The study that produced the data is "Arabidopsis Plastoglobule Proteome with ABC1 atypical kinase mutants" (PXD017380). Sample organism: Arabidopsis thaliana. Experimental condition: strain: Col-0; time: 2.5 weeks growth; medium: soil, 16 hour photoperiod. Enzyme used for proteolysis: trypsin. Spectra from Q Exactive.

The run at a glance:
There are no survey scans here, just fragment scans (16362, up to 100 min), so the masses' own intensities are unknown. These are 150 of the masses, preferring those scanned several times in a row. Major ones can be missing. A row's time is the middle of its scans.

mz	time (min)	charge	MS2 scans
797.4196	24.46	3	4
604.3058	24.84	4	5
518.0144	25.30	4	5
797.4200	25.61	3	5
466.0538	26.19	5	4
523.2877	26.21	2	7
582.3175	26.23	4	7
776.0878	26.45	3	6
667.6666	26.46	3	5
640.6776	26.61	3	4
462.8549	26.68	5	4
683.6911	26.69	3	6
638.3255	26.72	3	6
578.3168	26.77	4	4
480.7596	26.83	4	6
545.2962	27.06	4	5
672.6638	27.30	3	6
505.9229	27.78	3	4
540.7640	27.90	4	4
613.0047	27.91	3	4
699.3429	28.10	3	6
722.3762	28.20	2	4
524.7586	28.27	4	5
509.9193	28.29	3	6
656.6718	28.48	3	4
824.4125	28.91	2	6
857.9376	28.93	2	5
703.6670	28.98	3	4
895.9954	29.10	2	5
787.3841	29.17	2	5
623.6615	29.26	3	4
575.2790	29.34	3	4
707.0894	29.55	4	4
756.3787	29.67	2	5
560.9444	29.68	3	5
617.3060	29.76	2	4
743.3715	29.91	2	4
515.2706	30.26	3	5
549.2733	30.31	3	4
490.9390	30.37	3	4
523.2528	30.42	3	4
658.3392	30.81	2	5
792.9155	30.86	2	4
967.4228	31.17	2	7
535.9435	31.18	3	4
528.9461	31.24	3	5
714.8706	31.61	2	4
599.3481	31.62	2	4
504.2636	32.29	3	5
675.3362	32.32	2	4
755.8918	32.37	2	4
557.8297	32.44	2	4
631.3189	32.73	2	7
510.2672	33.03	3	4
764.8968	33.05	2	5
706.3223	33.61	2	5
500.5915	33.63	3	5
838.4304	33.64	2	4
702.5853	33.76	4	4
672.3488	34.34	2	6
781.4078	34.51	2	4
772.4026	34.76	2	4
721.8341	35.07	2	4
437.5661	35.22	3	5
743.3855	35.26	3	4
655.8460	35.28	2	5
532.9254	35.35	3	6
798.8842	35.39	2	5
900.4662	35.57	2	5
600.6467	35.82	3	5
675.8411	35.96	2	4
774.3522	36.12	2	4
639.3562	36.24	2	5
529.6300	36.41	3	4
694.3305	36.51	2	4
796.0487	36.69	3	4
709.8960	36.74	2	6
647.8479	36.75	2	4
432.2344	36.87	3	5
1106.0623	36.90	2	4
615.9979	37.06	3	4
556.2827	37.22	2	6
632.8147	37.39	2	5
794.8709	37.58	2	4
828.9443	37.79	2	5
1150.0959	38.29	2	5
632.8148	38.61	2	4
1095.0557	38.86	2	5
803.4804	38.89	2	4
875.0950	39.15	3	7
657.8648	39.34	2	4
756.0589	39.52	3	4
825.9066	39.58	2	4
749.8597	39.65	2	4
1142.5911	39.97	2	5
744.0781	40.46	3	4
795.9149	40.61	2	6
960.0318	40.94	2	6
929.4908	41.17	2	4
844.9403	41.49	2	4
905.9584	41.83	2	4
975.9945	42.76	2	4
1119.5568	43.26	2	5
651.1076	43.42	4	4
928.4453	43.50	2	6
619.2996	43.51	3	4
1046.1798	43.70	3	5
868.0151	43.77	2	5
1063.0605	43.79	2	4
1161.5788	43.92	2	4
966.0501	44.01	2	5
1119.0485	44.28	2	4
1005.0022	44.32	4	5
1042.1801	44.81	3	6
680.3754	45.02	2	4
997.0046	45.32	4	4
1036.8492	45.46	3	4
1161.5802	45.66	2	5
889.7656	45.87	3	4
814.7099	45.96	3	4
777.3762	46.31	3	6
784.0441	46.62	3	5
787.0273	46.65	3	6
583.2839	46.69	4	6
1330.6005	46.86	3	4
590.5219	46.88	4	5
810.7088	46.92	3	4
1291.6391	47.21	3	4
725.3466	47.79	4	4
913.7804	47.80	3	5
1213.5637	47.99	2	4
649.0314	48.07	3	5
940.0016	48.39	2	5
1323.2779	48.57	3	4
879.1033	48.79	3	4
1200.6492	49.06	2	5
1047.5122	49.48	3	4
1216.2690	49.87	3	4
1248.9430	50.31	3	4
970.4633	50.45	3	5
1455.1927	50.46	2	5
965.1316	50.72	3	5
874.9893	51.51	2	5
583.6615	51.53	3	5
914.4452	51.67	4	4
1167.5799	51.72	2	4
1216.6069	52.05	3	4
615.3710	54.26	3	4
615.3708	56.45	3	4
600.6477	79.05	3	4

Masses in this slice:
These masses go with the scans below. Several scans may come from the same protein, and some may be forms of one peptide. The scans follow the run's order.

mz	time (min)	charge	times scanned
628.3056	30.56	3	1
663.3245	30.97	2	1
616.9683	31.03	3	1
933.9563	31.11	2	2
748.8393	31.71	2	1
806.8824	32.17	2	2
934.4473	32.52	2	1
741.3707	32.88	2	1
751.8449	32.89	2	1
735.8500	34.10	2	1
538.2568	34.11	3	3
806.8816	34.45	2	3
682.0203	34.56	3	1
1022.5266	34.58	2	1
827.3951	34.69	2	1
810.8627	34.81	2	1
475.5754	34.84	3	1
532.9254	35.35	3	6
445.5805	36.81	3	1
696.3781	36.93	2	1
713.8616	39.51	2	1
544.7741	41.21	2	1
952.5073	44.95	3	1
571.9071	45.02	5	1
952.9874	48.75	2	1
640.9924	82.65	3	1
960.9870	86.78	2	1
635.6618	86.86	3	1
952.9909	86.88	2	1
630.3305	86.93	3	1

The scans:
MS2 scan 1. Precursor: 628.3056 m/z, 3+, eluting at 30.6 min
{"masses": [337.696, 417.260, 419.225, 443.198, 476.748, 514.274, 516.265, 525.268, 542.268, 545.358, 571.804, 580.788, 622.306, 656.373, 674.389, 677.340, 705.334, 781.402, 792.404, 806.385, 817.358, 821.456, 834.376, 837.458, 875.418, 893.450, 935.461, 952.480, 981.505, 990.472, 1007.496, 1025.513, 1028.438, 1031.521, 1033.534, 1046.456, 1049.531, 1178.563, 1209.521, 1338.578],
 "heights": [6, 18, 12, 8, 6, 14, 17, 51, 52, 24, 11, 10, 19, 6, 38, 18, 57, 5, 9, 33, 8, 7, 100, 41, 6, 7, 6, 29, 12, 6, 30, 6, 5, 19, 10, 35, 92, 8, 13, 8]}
Fragment ions: -
Peptide candidates: no reliable match

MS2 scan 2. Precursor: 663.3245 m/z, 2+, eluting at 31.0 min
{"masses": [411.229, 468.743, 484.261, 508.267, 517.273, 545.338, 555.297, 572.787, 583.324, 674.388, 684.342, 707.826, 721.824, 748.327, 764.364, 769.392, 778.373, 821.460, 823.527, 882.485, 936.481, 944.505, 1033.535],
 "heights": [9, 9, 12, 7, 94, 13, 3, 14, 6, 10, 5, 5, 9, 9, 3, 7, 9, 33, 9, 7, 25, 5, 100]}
Fragment ions: y8+ 1033.535, y8++ 517.273, y6+ 821.460, y7+ 936.481, y9-H2O++ 572.787, y4+ 545.338, y5+ 674.388, y7++ 468.743, y6++ 411.229, y8-H2O++ 508.267
Peptide candidates:
  YEPDFEKLER (99%)
Protein: Chlorophyll a-b binding protein, chloroplastic (AN1_LOCUS1714, A0A654EA44)

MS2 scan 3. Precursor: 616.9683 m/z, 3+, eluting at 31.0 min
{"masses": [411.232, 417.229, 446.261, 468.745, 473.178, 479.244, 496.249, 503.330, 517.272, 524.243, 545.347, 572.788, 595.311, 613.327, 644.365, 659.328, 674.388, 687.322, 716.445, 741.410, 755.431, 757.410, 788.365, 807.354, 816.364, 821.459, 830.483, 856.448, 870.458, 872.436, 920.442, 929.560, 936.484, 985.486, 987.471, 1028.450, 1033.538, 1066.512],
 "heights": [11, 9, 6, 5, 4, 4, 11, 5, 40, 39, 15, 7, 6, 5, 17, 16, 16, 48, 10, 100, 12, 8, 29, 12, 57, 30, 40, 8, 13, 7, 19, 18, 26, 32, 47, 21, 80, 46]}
Fragment ions: y8+ 1033.538, b7+ 816.364, b6+ 687.322, y8++ 517.272, y6+ 821.459, y7+ 936.484, b9+ 1028.450, a6+ 659.328, y5+ 674.388, y4+ 545.347, y6++ 411.232, y9-H2O++ 572.788, y7++ 468.745
Peptide candidates:
  NRD[-18.0106]GVYEPDFEKLER (35%)
  other (65%)
Protein: Chlorophyll a-b binding protein, chloroplastic (AN1_LOCUS1714, A0A654EA44), if the peptide is right

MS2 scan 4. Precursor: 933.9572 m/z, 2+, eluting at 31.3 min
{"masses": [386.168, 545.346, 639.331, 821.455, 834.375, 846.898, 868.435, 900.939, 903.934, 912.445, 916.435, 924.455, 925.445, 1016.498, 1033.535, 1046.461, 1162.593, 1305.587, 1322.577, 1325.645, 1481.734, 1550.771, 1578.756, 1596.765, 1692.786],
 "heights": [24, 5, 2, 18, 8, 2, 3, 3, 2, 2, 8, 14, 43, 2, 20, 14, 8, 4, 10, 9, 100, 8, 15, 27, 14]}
Compared with scan 2, this peptide measures about 541.27 Da heavier. Recurring here: that scan's y4+, y6+ and y8+.
Fragment ions: y12+ 1481.734, precursor-NH3++ 925.445, y13+ 1596.765, y8+ 1033.535, y6+ 821.455, y13-H2O+ 1578.756, b14+ 1692.786, b9+ 1046.461, b11+ 1322.577, y10+ 1325.645, b7+ 834.375, y9+ 1162.593, y4+ 545.346, y14-NH3++ 868.435, b14++ 846.898, y8-NH3+ 1016.498
Peptide candidates:
  NRDGVYEPDFEKLER (99%)
Protein: Chlorophyll a-b binding protein, chloroplastic (AN1_LOCUS1714, A0A654EA44)

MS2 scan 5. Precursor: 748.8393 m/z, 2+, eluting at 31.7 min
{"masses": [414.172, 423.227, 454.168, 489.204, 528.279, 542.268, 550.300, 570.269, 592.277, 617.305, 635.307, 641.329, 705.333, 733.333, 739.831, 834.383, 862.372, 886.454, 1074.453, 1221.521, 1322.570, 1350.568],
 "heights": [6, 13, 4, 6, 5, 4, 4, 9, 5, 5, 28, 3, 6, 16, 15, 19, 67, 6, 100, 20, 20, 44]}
Fragment ions: b9+ 1074.453, b7+ 862.372, b11+ 1350.568, y5+ 635.307, b10+ 1221.521, a11+ 1322.570, a7+ 834.383, b6+ 733.333, precursor-H2O++ 739.831, y3+ 423.227, b5+ 570.269, int. EPDF 489.204, a6+ 705.333, b3+ 414.172, y5-H2O+ 617.305, b4-NH3+ 454.168, a5+ 542.268
Peptide candidates:
  [+27.9949]-NRDGVYEPDFEK (70%)
  other (30%)
Protein: Chlorophyll a-b binding protein, chloroplastic (AN1_LOCUS1714, A0A654EA44), if the peptide is right

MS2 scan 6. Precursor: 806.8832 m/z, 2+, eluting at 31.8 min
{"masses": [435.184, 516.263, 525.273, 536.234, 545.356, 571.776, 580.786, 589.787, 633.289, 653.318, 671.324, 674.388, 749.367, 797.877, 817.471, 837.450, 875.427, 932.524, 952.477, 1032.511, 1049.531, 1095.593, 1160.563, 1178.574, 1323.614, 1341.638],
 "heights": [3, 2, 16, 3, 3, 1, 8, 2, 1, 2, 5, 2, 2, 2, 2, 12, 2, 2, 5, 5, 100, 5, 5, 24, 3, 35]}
Fragment ions: -
Peptide candidates: unidentified

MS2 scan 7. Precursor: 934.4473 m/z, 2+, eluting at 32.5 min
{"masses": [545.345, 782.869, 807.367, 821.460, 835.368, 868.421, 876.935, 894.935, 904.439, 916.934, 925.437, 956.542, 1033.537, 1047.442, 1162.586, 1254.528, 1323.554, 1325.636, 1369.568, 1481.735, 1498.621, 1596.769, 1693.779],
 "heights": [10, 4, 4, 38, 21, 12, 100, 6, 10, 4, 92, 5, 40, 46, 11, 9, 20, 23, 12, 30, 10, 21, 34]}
Against scan 4, the neutral mass is about 0.98 Da heavier. Recurring here: scan 4's y4+, y6+, y8+, y9+, y10+, y12+ and y13+. Shifted by that mass: that scan's b7+ to 835.368, b9+ to 1047.442, b11+ to 1323.554, b14+ to 1693.779.
Fragment ions: y14++ 876.935, precursor-H2O++ 925.437, b9+ 1047.442, y8+ 1033.537, y6+ 821.460, b14+ 1693.779, y12+ 1481.735, y10+ 1325.636, y13+ 1596.769, b7+ 835.368, b11+ 1323.554, y14-NH3++ 868.421, y9+ 1162.586, y4+ 545.345, b13++ 782.869, a7+ 807.367
Peptide candidates:
  N[+0.9840]RDGVYEPDFEKLER (99%)
Protein: Chlorophyll a-b binding protein, chloroplastic (AN1_LOCUS1714, A0A654EA44)

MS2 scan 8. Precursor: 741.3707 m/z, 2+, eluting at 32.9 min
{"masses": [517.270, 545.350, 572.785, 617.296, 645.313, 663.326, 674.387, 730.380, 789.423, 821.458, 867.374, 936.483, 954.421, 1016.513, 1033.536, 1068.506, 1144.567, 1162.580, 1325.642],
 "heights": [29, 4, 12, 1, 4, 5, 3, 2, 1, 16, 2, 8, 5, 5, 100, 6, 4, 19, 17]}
Against scan 2, the neutral mass is about 156.09 Da heavier. Shared peaks include that scan's y5+, y6+, y7+, y8+ and y8++.
Fragment ions: y8+ 1033.536, y8++ 517.270, y9+ 1162.580, y10+ 1325.642, y6+ 821.458, y9-H2O++ 572.785, y7+ 936.483, y10++ 663.326, y8-NH3+ 1016.513, b11-H2O++ 645.313, y9-H2O+ 1144.567, y5+ 674.387, int. PDFEKL 730.380, int. PDFEK 617.296
Peptide candidates:
  GVYEPDFEKLER (99%)
Protein: Chlorophyll a-b binding protein, chloroplastic (AN1_LOCUS1714, A0A654EA44)

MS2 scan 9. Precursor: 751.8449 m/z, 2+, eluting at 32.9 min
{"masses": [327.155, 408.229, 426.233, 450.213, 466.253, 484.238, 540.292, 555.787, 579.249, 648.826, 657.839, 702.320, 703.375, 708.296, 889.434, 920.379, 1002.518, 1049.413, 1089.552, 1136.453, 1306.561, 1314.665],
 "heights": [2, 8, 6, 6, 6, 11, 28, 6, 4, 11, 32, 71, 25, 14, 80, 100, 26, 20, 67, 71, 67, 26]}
Fragment ions: y7+ 920.379, y12++ 702.320, y9+ 1136.453, y11+ 1306.561, y8+ 1049.413, y5+ 708.296, y3+ 450.213, y4+ 579.249
Peptide candidates:
  VPGLSEPDEEGW[+31.9898]R (85%)
  other (15%)
Protein: PsbP domain-containing protein 4, chloroplastic (PPD4, O49292)

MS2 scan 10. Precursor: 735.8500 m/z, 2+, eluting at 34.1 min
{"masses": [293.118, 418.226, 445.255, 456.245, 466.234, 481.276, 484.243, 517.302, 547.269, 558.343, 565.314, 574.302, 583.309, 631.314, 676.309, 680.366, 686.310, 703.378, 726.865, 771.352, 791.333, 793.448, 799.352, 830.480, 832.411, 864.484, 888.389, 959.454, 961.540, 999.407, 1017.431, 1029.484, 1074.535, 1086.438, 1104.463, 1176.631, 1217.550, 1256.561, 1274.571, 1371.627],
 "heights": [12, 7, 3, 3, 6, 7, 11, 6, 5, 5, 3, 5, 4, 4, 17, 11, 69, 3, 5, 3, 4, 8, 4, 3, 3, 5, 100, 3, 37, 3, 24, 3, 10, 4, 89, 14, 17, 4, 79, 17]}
Against scan 9, the neutral mass is about 31.99 Da lighter. Moved by the same mass: that scan's y3+ to 418.226, y4+ to 547.269, y5+ to 676.309, y7+ to 888.389, y8+ to 1017.431.
Fragment ions: y7+ 888.389, y9+ 1104.463, y11+ 1274.571, y12++ 686.310, y8+ 1017.431, y12+ 1371.627, y10+ 1217.550, y5+ 676.309, int. PGLSE 484.243, b7+ 680.366, y3+ 418.226, y4+ 547.269, y6+ 791.333, b6+ 583.309, y11-H2O+ 1256.561
Peptide candidates:
  VPGLSEPDEEGWR (99%)
Protein: PsbP domain-containing protein 4, chloroplastic (PPD4, O49292)
Likely interfering peptide: YETNPALYGELAK, 2+, precursor 734.87. Ions: y5+ 517.302, y7+ 793.448, y8+ 864.484, y9+ 961.540, y11+ 1176.631

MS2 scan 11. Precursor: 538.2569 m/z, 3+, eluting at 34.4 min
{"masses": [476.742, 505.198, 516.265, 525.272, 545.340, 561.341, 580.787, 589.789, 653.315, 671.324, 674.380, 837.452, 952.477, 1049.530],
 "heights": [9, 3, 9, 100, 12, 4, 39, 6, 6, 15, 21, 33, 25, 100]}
Fragment ions: -
Peptide candidates: no peptide assigned

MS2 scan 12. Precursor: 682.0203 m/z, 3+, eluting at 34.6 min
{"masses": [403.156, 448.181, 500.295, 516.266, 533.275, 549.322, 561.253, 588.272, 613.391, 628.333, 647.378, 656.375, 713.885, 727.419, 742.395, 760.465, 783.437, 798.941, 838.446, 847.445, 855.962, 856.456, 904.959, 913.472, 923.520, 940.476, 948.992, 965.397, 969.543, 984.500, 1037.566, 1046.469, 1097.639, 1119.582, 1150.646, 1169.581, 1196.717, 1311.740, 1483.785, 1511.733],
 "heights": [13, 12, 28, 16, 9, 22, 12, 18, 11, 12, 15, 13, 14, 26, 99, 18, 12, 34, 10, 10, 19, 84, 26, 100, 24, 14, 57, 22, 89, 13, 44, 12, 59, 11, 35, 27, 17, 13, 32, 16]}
Fragment ions: y17++ 913.472, y14++ 742.395, y9+ 969.543, y8+ 856.456, y10+ 1097.639, y18++ 948.992, y15++ 798.941, y14+ 1483.785, y7+ 727.419, b17-H2O++ 904.959, y10++ 549.322, y16++ 855.962, y11+ 1196.717, y13++ 713.885, b18-H2O++ 940.476, y12+ 1311.740, y12++ 656.375, b4+ 448.181, y16-NH3++ 847.445, y8-H2O+ 838.446
Peptide candidates:
  FADNLGDDVKIENIGQPAK (99%)
Protein: PsbP domain-containing protein 4, chloroplastic (PPD4, O49292)

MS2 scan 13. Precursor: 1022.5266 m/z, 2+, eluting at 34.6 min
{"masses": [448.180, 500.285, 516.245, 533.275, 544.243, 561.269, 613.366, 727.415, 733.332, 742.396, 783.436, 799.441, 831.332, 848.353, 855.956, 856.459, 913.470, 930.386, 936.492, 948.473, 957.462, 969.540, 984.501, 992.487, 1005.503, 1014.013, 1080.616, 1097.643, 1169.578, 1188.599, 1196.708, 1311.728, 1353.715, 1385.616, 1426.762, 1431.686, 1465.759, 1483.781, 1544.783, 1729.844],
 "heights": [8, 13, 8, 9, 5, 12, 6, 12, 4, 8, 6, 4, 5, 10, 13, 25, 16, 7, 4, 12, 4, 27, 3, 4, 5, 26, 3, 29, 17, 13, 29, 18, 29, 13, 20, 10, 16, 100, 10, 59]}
The same neutral mass as scan 12, at another charge and at about the same time. The peaks in common include that scan's y9+, y10+, y11+, y12+, y14+, y14++, y16++ and y17++.
Fragment ions: y14+ 1483.781, b16+ 1729.844, y11+ 1196.708, y10+ 1097.643, y9+ 969.540, precursor-NH3++ 1014.013, y8+ 856.459, y13+ 1426.762, y12+ 1311.728, y14-H2O+ 1465.759, y17++ 913.470, y5+ 500.285, b11+ 1188.599, y16++ 855.956, b5+ 561.269, y7+ 727.415, b8+ 848.353, b13+ 1431.686, b14+ 1544.783, a5+ 533.275, b4+ 448.180, y14++ 742.396, b9-NH3+ 930.386, y6+ 613.366, b5-NH3+ 544.243, b8-NH3+ 831.332, y10-NH3+ 1080.616
Peptide candidates:
  FADNLGDDVKIENIGQPAK (99%)
Protein: PsbP domain-containing protein 4, chloroplastic (PPD4, O49292)

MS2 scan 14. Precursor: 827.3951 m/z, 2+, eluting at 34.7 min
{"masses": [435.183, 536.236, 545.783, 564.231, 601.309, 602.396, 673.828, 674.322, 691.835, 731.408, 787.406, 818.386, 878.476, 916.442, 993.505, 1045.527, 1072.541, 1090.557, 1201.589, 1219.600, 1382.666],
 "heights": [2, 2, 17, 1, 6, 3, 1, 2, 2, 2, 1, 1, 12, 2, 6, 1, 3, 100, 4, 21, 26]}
Fragment ions: y8+ 1090.557, y10+ 1382.666, y9+ 1219.600, y8++ 545.783, y6+ 878.476, y7+ 993.505, y9-H2O+ 1201.589, y8-H2O+ 1072.541, a5+ 536.236, y5+ 731.408, int. PDFEK[+57.0215] 674.322, y10++ 691.835, precursor-H2O++ 818.386, b5+ 564.231, int. PDFEK[+57.0215]L 787.406
Peptide candidates:
  DGVYEPDFEK[+57.0215]LER (55%)
  DGVYEPDFE[+57.0215]KLER (10%)
  DGVYEPDFEKLE[+57.0215]R (10%)
  other (25%)
The peaks do not settle the modification site.
Protein: Chlorophyll a-b binding protein, chloroplastic (AN1_LOCUS1714, A0A654EA44), if the peptide is right

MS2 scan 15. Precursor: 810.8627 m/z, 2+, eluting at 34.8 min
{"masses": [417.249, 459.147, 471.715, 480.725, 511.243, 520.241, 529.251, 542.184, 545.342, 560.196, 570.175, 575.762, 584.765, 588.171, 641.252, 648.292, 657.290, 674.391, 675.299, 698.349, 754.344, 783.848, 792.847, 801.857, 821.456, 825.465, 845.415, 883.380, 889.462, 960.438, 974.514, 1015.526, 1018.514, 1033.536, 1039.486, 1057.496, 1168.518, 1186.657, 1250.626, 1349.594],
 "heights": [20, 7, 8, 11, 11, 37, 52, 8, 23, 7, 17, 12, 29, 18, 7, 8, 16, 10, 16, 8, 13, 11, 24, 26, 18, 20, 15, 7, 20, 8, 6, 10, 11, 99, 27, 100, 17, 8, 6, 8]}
Compared with scan 2, this peptide measures about 295.08 Da heavier. Shared peaks include scan 2's y4+, y5+ and y6+.
Fragment ions: y8+ 1057.496, y8++ 529.251, y8-H2O++ 520.241, y9-H2O++ 584.765, y8-H2O+ 1039.486, precursor-H2O++ 801.857, y4+ 545.342, y3+ 417.249, y6+ 821.456, y9-H2O+ 1168.518, y10++ 675.299, int. PD[+23.9581]FEKL 754.344, y7++ 480.725, y5+ 674.391, y10+ 1349.594, y7-H2O++ 471.715, y7+ 960.438, int. PD[+23.9581]FEK 641.252
Peptide candidates:
  DGVYEPDFEKLER and an aluminium ion in place of three protons (+23.958 Da), position not fixed by the fragments (90%)
Protein: Chlorophyll a-b binding protein, chloroplastic (AN1_LOCUS1714, A0A654EA44)

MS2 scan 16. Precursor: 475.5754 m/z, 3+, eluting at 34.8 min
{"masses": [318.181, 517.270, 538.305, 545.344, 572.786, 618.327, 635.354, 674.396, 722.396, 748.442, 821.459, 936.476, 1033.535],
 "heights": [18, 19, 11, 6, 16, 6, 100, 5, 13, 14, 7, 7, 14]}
Against scan 8, the neutral mass is about 57.02 Da lighter. The peaks in common include scan 8's y5+, y6+, y7+, y8+ and y8++.
Fragment ions: y8++ 517.270, y9-H2O++ 572.786, y8+ 1033.535, y6+ 821.459, y7+ 936.476, y4+ 545.344, y5+ 674.396
Peptide candidates:
  VYEPDFEKLER (99%)
Protein: Chlorophyll a-b binding protein, chloroplastic (AN1_LOCUS1714, A0A654EA44)

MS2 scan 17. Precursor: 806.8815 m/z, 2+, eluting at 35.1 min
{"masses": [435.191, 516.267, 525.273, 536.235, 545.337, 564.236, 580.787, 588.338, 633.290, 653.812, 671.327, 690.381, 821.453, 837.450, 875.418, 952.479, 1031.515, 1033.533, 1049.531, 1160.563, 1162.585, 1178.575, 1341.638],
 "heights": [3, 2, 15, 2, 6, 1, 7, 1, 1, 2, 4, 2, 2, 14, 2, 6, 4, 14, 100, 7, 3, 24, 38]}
Fragment ions: -
Peptide candidates: unknown

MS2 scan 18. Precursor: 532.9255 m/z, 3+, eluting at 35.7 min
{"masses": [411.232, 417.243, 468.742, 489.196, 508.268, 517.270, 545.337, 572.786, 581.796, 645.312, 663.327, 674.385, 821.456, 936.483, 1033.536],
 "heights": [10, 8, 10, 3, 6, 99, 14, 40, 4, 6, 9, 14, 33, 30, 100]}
Compared with scan 15, the neutral mass is about 23.96 Da lighter. The peaks in common include that scan's y3+, y4+, y5+ and y6+. Shifted by that mass, divided by the ion's charge: scan 15's y7+ to 936.483, y7++ to 468.742, y8+ to 1033.536, y8++ to 517.270, y10++ to 663.327.
Fragment ions: y8+ 1033.536, y8++ 517.270, y9-H2O++ 572.786, y6+ 821.456, y7+ 936.483, y4+ 545.337, y5+ 674.385, y6++ 411.232, y7++ 468.742, y10++ 663.327, y3+ 417.243, y8-H2O++ 508.268, y9++ 581.796
Peptide candidates:
  DGVYEPDFEKLER (99%)
Protein: Chlorophyll a-b binding protein, chloroplastic (AN1_LOCUS1714, A0A654EA44)

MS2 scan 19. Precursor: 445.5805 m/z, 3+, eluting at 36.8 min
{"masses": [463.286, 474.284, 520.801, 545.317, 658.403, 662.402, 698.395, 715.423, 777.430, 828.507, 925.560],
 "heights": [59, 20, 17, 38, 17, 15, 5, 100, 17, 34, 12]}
Fragment ions: y7+ 715.423, y9++ 463.286, y5+ 545.317, y8+ 828.507, y4+ 474.284, y6+ 658.403, y10++ 520.801, y9+ 925.560, y7-NH3+ 698.395
Peptide candidates:
  FFDPLGLAGKNR (99%)
Protein: Chlorophyll a-b binding protein, chloroplastic (AN1_LOCUS1714, A0A654EA44)

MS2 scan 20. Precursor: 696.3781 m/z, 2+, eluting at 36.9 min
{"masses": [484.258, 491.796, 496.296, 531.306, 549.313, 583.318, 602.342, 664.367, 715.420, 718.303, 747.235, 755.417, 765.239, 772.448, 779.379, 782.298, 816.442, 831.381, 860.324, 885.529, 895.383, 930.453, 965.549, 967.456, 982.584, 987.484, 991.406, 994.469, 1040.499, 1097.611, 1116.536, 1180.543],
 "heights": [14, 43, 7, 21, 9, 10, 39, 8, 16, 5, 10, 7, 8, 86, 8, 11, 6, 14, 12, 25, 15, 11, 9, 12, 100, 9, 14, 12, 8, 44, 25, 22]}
Compared with scan 19, this peptide measures about 57.02 Da heavier. Moved by the same mass: scan 19's y4+ to 531.306, y5+ to 602.342, y6+ to 715.420, y7+ to 772.448, y8+ to 885.529.
Fragment ions: y9+ 982.584, y7+ 772.448, y10+ 1097.611, y9++ 491.796, y5+ 602.342, y8+ 885.529, y4+ 531.306, y6+ 715.420, y10++ 549.313, y9-NH3+ 965.549, y7-NH3+ 755.417
Peptide candidates:
  FFDPLGLAGK[+57.0215]NR (70%)
  other (30%)
Protein: Chlorophyll a-b binding protein, chloroplastic (AN1_LOCUS1714, A0A654EA44), if the peptide is right

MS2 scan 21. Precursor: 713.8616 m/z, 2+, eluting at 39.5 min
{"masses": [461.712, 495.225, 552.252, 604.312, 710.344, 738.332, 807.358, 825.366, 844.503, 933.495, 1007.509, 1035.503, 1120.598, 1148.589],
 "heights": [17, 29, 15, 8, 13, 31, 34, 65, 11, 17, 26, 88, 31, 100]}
Fragment ions: b12+ 1148.589, b11+ 1035.503, b9+ 825.366, b9-H2O+ 807.358, b8+ 738.332, b6+ 495.225, a11+ 1007.509, b10++ 461.712, b7+ 552.252, y11-H2O++ 604.312
Peptide candidates:
  SGGHGVGWSPIIPY (99%)
Protein: PsbP domain-containing protein 4, chloroplastic (PPD4, O49292)

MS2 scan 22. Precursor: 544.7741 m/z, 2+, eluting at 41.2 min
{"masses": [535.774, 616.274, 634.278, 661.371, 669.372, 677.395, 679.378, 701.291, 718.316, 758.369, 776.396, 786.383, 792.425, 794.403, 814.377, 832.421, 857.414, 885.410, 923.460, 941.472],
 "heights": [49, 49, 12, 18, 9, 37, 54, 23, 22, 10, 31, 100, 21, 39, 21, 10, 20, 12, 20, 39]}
Fragment ions: a7+ 786.383, precursor-H2O++ 535.774, y8+ 794.403, y9+ 941.472, y8-H2O+ 776.396, b6+ 701.291, b7+ 814.377, y9-H2O+ 923.460, a8+ 857.414, b8+ 885.410
Peptide candidates:
  FFDPLGLAGK and an aluminium ion in place of three protons (+23.958 Da), position not fixed by the fragments (90%)
Protein: Chlorophyll a-b binding protein, chloroplastic (AN1_LOCUS1714, A0A654EA44)

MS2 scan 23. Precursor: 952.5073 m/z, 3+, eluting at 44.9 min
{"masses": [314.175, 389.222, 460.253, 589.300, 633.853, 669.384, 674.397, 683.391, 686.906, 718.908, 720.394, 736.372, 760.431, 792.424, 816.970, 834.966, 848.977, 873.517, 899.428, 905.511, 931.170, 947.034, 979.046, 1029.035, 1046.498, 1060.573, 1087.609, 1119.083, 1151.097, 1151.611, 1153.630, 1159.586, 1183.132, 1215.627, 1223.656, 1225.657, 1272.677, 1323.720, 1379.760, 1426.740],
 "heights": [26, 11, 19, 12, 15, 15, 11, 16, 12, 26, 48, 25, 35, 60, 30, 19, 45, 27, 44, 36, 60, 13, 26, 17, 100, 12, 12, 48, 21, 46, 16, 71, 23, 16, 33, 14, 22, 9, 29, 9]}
Fragment ions: y9+ 1046.498, y10+ 1159.586, b14++ 792.424, precursor-CH4SO+++ 931.170, y20-CH4SO++ 1119.083, b15++ 848.977, y8+ 899.428, b16++ 905.511, b17++ 979.046, b3+ 314.175, b13++ 718.908, y7+ 736.372, y11+ 1272.677, y20++ 1151.097, y5+ 460.253, b12++ 683.391, b11++ 633.853, b21-NH3++ 1225.657, b18++ 1060.573, y6+ 589.300, b6-H2O+ 674.397, y13-CH4SO+ 1426.740
Peptide candidates:
  LAEIKHSRLAM[+15.9949]VAM[+15.9949]LIFYFEAGQGK (99%)
Protein: Chlorophyll a-b binding protein, chloroplastic (AN1_LOCUS1714, A0A654EA44)

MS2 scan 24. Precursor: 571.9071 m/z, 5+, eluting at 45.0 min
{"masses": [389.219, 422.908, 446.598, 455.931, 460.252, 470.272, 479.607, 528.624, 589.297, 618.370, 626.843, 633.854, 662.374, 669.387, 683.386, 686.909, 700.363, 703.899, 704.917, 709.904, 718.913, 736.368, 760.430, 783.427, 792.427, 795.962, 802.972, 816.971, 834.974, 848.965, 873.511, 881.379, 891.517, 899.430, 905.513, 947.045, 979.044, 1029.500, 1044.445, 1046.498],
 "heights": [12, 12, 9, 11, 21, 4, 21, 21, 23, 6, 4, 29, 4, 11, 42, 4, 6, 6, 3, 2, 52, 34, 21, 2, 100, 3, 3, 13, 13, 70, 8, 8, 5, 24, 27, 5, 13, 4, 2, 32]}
Same neutral mass as scan 23, at another charge and at about the same time. Shared peaks include scan 23's b15++, b16++, b17++, y5+, y6+, y7+, y8+ and y9+.
Fragment ions: b14++ 792.427, b15++ 848.965, b13++ 718.913, b12++ 683.386, y7+ 736.368, y9+ 1046.498, b11++ 633.854, b16++ 905.513, y8+ 899.430, y6+ 589.297, y5+ 460.252, b13+++ 479.607, b14+++ 528.624, b17++ 979.044, y4+ 389.219, b11+++ 422.908, b12+++ 455.931, b13-H2O++ 709.904, b14-H2O++ 783.427
Peptide candidates:
  LAEIKHSRLAM[+15.9949]VAM[+15.9949]LIFYFEAGQGK (90%)
Protein: Chlorophyll a-b binding protein, chloroplastic (AN1_LOCUS1714, A0A654EA44)

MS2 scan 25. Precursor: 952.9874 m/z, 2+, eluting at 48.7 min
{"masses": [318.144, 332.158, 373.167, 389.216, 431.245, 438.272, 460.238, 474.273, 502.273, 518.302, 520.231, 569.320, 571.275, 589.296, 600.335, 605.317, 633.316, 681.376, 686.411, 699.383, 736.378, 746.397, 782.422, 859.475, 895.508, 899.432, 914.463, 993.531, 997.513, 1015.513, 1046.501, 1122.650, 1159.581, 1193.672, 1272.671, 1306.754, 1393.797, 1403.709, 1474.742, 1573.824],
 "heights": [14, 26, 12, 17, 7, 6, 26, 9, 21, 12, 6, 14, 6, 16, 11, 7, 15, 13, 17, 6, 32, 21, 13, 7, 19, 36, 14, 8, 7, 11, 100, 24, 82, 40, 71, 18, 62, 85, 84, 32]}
Relative to scan 24, this peptide measures about 950.54 Da lighter. Shared peaks include that scan's y4+, y6+, y8+ and y9+.
Fragment ions: y9+ 1046.501, y12+ 1403.709, y13+ 1474.742, y10+ 1159.581, y11+ 1272.671, y8+ 899.432, y14+ 1573.824, b7+ 746.397, b5+ 502.273, y4+ 389.216, y6+ 589.296, b6+ 633.316, a5+ 474.273, a6+ 605.317, b8+ 859.475, y6-H2O+ 571.275, b5-CH4SO+ 438.272
Peptide candidates:
  LAM[+15.9949]VAMLIFYFEAGQGK (99%)
Protein: Chlorophyll a-b binding protein, chloroplastic (AN1_LOCUS1714, A0A654EA44)
Likely interfering peptide: EAVNVSLANLLTYPFVR, 2+, precursor 953.53. Ions: y5+ 681.376, y6+ 782.422, y7+ 895.508, y10+ 1193.672, y11+ 1306.754, y12+ 1393.797

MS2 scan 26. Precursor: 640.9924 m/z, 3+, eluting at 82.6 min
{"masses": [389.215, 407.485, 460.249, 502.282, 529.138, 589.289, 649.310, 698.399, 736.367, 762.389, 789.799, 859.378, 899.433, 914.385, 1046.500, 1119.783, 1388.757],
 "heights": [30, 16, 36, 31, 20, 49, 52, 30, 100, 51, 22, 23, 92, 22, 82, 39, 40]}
Relative to scan 25, the neutral mass is about 16.00 Da heavier. Recurring here: scan 25's y4+, y6+, y8+ and y9+. Moved by the same mass: scan 25's b6+ to 649.310, b7+ to 762.389.
Fragment ions: y7+ 736.367, y8+ 899.433, y9+ 1046.500, b6+ 649.310, b7+ 762.389, y6+ 589.289, y5+ 460.249, y4+ 389.215
Peptide candidates:
  LAM[+15.9949]VAM[+15.9949]LIFYFEAGQGK (99%)
Protein: Chlorophyll a-b binding protein, chloroplastic (AN1_LOCUS1714, A0A654EA44)

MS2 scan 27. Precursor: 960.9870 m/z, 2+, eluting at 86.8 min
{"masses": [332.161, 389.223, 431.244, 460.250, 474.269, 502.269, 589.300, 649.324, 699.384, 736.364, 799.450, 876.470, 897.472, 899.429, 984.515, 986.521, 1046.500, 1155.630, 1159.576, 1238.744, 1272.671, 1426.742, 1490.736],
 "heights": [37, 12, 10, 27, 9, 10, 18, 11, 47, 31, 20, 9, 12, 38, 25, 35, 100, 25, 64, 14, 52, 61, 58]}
Same neutral mass as scan 26, at another charge, but 4 min later. Shared peaks include scan 26's y5+, y6+, y7+, y8+ and y9+.
Fragment ions: y9+ 1046.500, y10+ 1159.576, y13-CH4SO+ 1426.742, y13+ 1490.736, y11+ 1272.671, y8+ 899.429, b3+ 332.161, y7+ 736.364, y5+ 460.250, y6+ 589.300, b5+ 502.269
Peptide candidates:
  LAM[+15.9949]VAM[+15.9949]LIFYFEAGQGK (99%)
Protein: Chlorophyll a-b binding protein, chloroplastic (AN1_LOCUS1714, A0A654EA44)

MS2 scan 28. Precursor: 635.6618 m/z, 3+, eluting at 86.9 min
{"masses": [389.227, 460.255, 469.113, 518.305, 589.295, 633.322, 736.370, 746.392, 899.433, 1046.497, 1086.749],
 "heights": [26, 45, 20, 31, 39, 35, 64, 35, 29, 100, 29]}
The same neutral mass as scan 25, in a different charge state, but 38 min later. A modification may sit on another residue here, which would move the fragments between the two sites. The peaks in common include that scan's b6+, b7+, y6+, y8+ and y9+.
Fragment ions: y9+ 1046.497, y7+ 736.370, y5+ 460.255, y6+ 589.295, b6+ 633.322, b7+ 746.392, y8+ 899.433
Peptide candidates:
  LAMVAM[+15.9949]LIFYFEAGQGK (50%)
  LAM[+15.9949]VAMLIFYFEAGQGK (40%)
The peaks do not settle the modification site.
Protein: Chlorophyll a-b binding protein, chloroplastic (AN1_LOCUS1714, A0A654EA44)

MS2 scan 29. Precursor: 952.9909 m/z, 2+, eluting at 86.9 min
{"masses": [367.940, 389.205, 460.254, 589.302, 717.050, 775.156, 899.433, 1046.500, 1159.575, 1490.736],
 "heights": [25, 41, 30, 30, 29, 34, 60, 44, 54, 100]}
The same precursor as scan 25, but 38 min later. A modification may sit on another residue here, which would move the fragments between the two sites. Recurring here: scan 25's y6+, y8+, y9+ and y10+.
Fragment ions: y13+ 1490.736, y8+ 899.433, y10+ 1159.575, y9+ 1046.500, y6+ 589.302, y5+ 460.254
Peptide candidates:
  LAMVAM[+15.9949]LIFYFEAGQGK (90%)
Protein: Chlorophyll a-b binding protein, chloroplastic (AN1_LOCUS1714, A0A654EA44)

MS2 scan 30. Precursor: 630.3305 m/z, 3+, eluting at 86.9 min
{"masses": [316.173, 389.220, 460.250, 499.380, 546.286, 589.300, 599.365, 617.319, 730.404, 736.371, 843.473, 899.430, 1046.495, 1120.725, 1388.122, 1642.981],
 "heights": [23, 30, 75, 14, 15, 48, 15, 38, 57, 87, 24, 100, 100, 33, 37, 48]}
Compared with scan 25, the neutral mass is about 15.99 Da lighter. The peaks in common include that scan's y4+, y6+, y8+ and y9+. Moved by the same mass: that scan's b6+ to 617.319, b7+ to 730.404, b8+ to 843.473.
Fragment ions: y9+ 1046.495, y8+ 899.430, y7+ 736.371, y5+ 460.250, b7+ 730.404, y6+ 589.300, b6+ 617.319, y4+ 389.220, b8+ 843.473, b3+ 316.173
Peptide candidates:
  LAMVAMLIFYFEAGQGK (99%)
Protein: Chlorophyll a-b binding protein, chloroplastic (AN1_LOCUS1714, A0A654EA44)

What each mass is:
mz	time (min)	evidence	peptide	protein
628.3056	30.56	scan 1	unknown	-
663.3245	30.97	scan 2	YEPDFEKLER	Chlorophyll a-b binding protein, chloroplastic (A0A654EA44)
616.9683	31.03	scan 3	NRD[-18.0106]GVYEPDFEKLER (only a guess)	Chlorophyll a-b binding protein, chloroplastic (A0A654EA44), if the peptide is right
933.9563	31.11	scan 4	NRDGVYEPDFEKLER	Chlorophyll a-b binding protein, chloroplastic (A0A654EA44)
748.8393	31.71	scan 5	[+27.9949]-NRDGVYEPDFEK (uncertain)	Chlorophyll a-b binding protein, chloroplastic (A0A654EA44), if the peptide is right
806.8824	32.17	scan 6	unknown	-
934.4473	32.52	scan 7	N[+0.9840]RDGVYEPDFEKLER	Chlorophyll a-b binding protein, chloroplastic (A0A654EA44)
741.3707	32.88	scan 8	GVYEPDFEKLER	Chlorophyll a-b binding protein, chloroplastic (A0A654EA44)
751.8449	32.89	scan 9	VPGLSEPDEEGW[+31.9898]R	PPD4
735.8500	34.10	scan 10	VPGLSEPDEEGWR	PPD4
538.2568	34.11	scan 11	unknown	-
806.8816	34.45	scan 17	unknown	-
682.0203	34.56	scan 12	FADNLGDDVKIENIGQPAK	PPD4
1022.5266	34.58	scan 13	FADNLGDDVKIENIGQPAK	PPD4
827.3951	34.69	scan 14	DGVYEPDFEK[+57.0215]LER (uncertain)	Chlorophyll a-b binding protein, chloroplastic (A0A654EA44), if the peptide is right
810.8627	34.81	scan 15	DGVYEPDFEKLER plus an aluminium ion in place of three protons (+23.958 Da), site not determined	Chlorophyll a-b binding protein, chloroplastic (A0A654EA44)
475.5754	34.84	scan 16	VYEPDFEKLER	Chlorophyll a-b binding protein, chloroplastic (A0A654EA44)
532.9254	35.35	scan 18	DGVYEPDFEKLER	Chlorophyll a-b binding protein, chloroplastic (A0A654EA44)
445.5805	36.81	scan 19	FFDPLGLAGKNR	Chlorophyll a-b binding protein, chloroplastic (A0A654EA44)
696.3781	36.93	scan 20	FFDPLGLAGK[+57.0215]NR (uncertain)	Chlorophyll a-b binding protein, chloroplastic (A0A654EA44), if the peptide is right
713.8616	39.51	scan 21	SGGHGVGWSPIIPY	PPD4
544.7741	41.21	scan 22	FFDPLGLAGK, carrying an aluminium ion in place of three protons (+23.958 Da) at an undetermined site	Chlorophyll a-b binding protein, chloroplastic (A0A654EA44)
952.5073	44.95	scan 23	LAEIKHSRLAM[+15.9949]VAM[+15.9949]LIFYFEAGQGK	Chlorophyll a-b binding protein, chloroplastic (A0A654EA44)
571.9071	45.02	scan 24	LAEIKHSRLAM[+15.9949]VAM[+15.9949]LIFYFEAGQGK	Chlorophyll a-b binding protein, chloroplastic (A0A654EA44)
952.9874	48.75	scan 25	LAM[+15.9949]VAMLIFYFEAGQGK	Chlorophyll a-b binding protein, chloroplastic (A0A654EA44)
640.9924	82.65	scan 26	LAM[+15.9949]VAM[+15.9949]LIFYFEAGQGK	Chlorophyll a-b binding protein, chloroplastic (A0A654EA44)
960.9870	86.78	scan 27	LAM[+15.9949]VAM[+15.9949]LIFYFEAGQGK	Chlorophyll a-b binding protein, chloroplastic (A0A654EA44)
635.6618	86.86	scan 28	LAMVAM[+15.9949]LIFYFEAGQGK (site uncertain)	Chlorophyll a-b binding protein, chloroplastic (A0A654EA44)
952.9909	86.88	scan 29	LAMVAM[+15.9949]LIFYFEAGQGK	Chlorophyll a-b binding protein, chloroplastic (A0A654EA44)
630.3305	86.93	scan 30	LAMVAMLIFYFEAGQGK	Chlorophyll a-b binding protein, chloroplastic (A0A654EA44)

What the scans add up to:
- Scans 2, 4, 7, 8, 15, 16, 18, 19, 22, 23, 24, 25, 26, 27, 28, 29 and 30: 9 peptides of Chlorophyll a-b binding protein, chloroplastic (AN1_LOCUS1714, A0A654EA44). These scans cover residues 199-223 and 226-250 of its 258 residues. Scans 3, 5, 14 and 20 may belong here too.
- Scans 9, 10, 12, 13 and 21: 3 peptides of PsbP domain-containing protein 4, chloroplastic (PPD4, O49292). These scans cover residues 82-94, 103-116 and 161-179 of its 260 residues.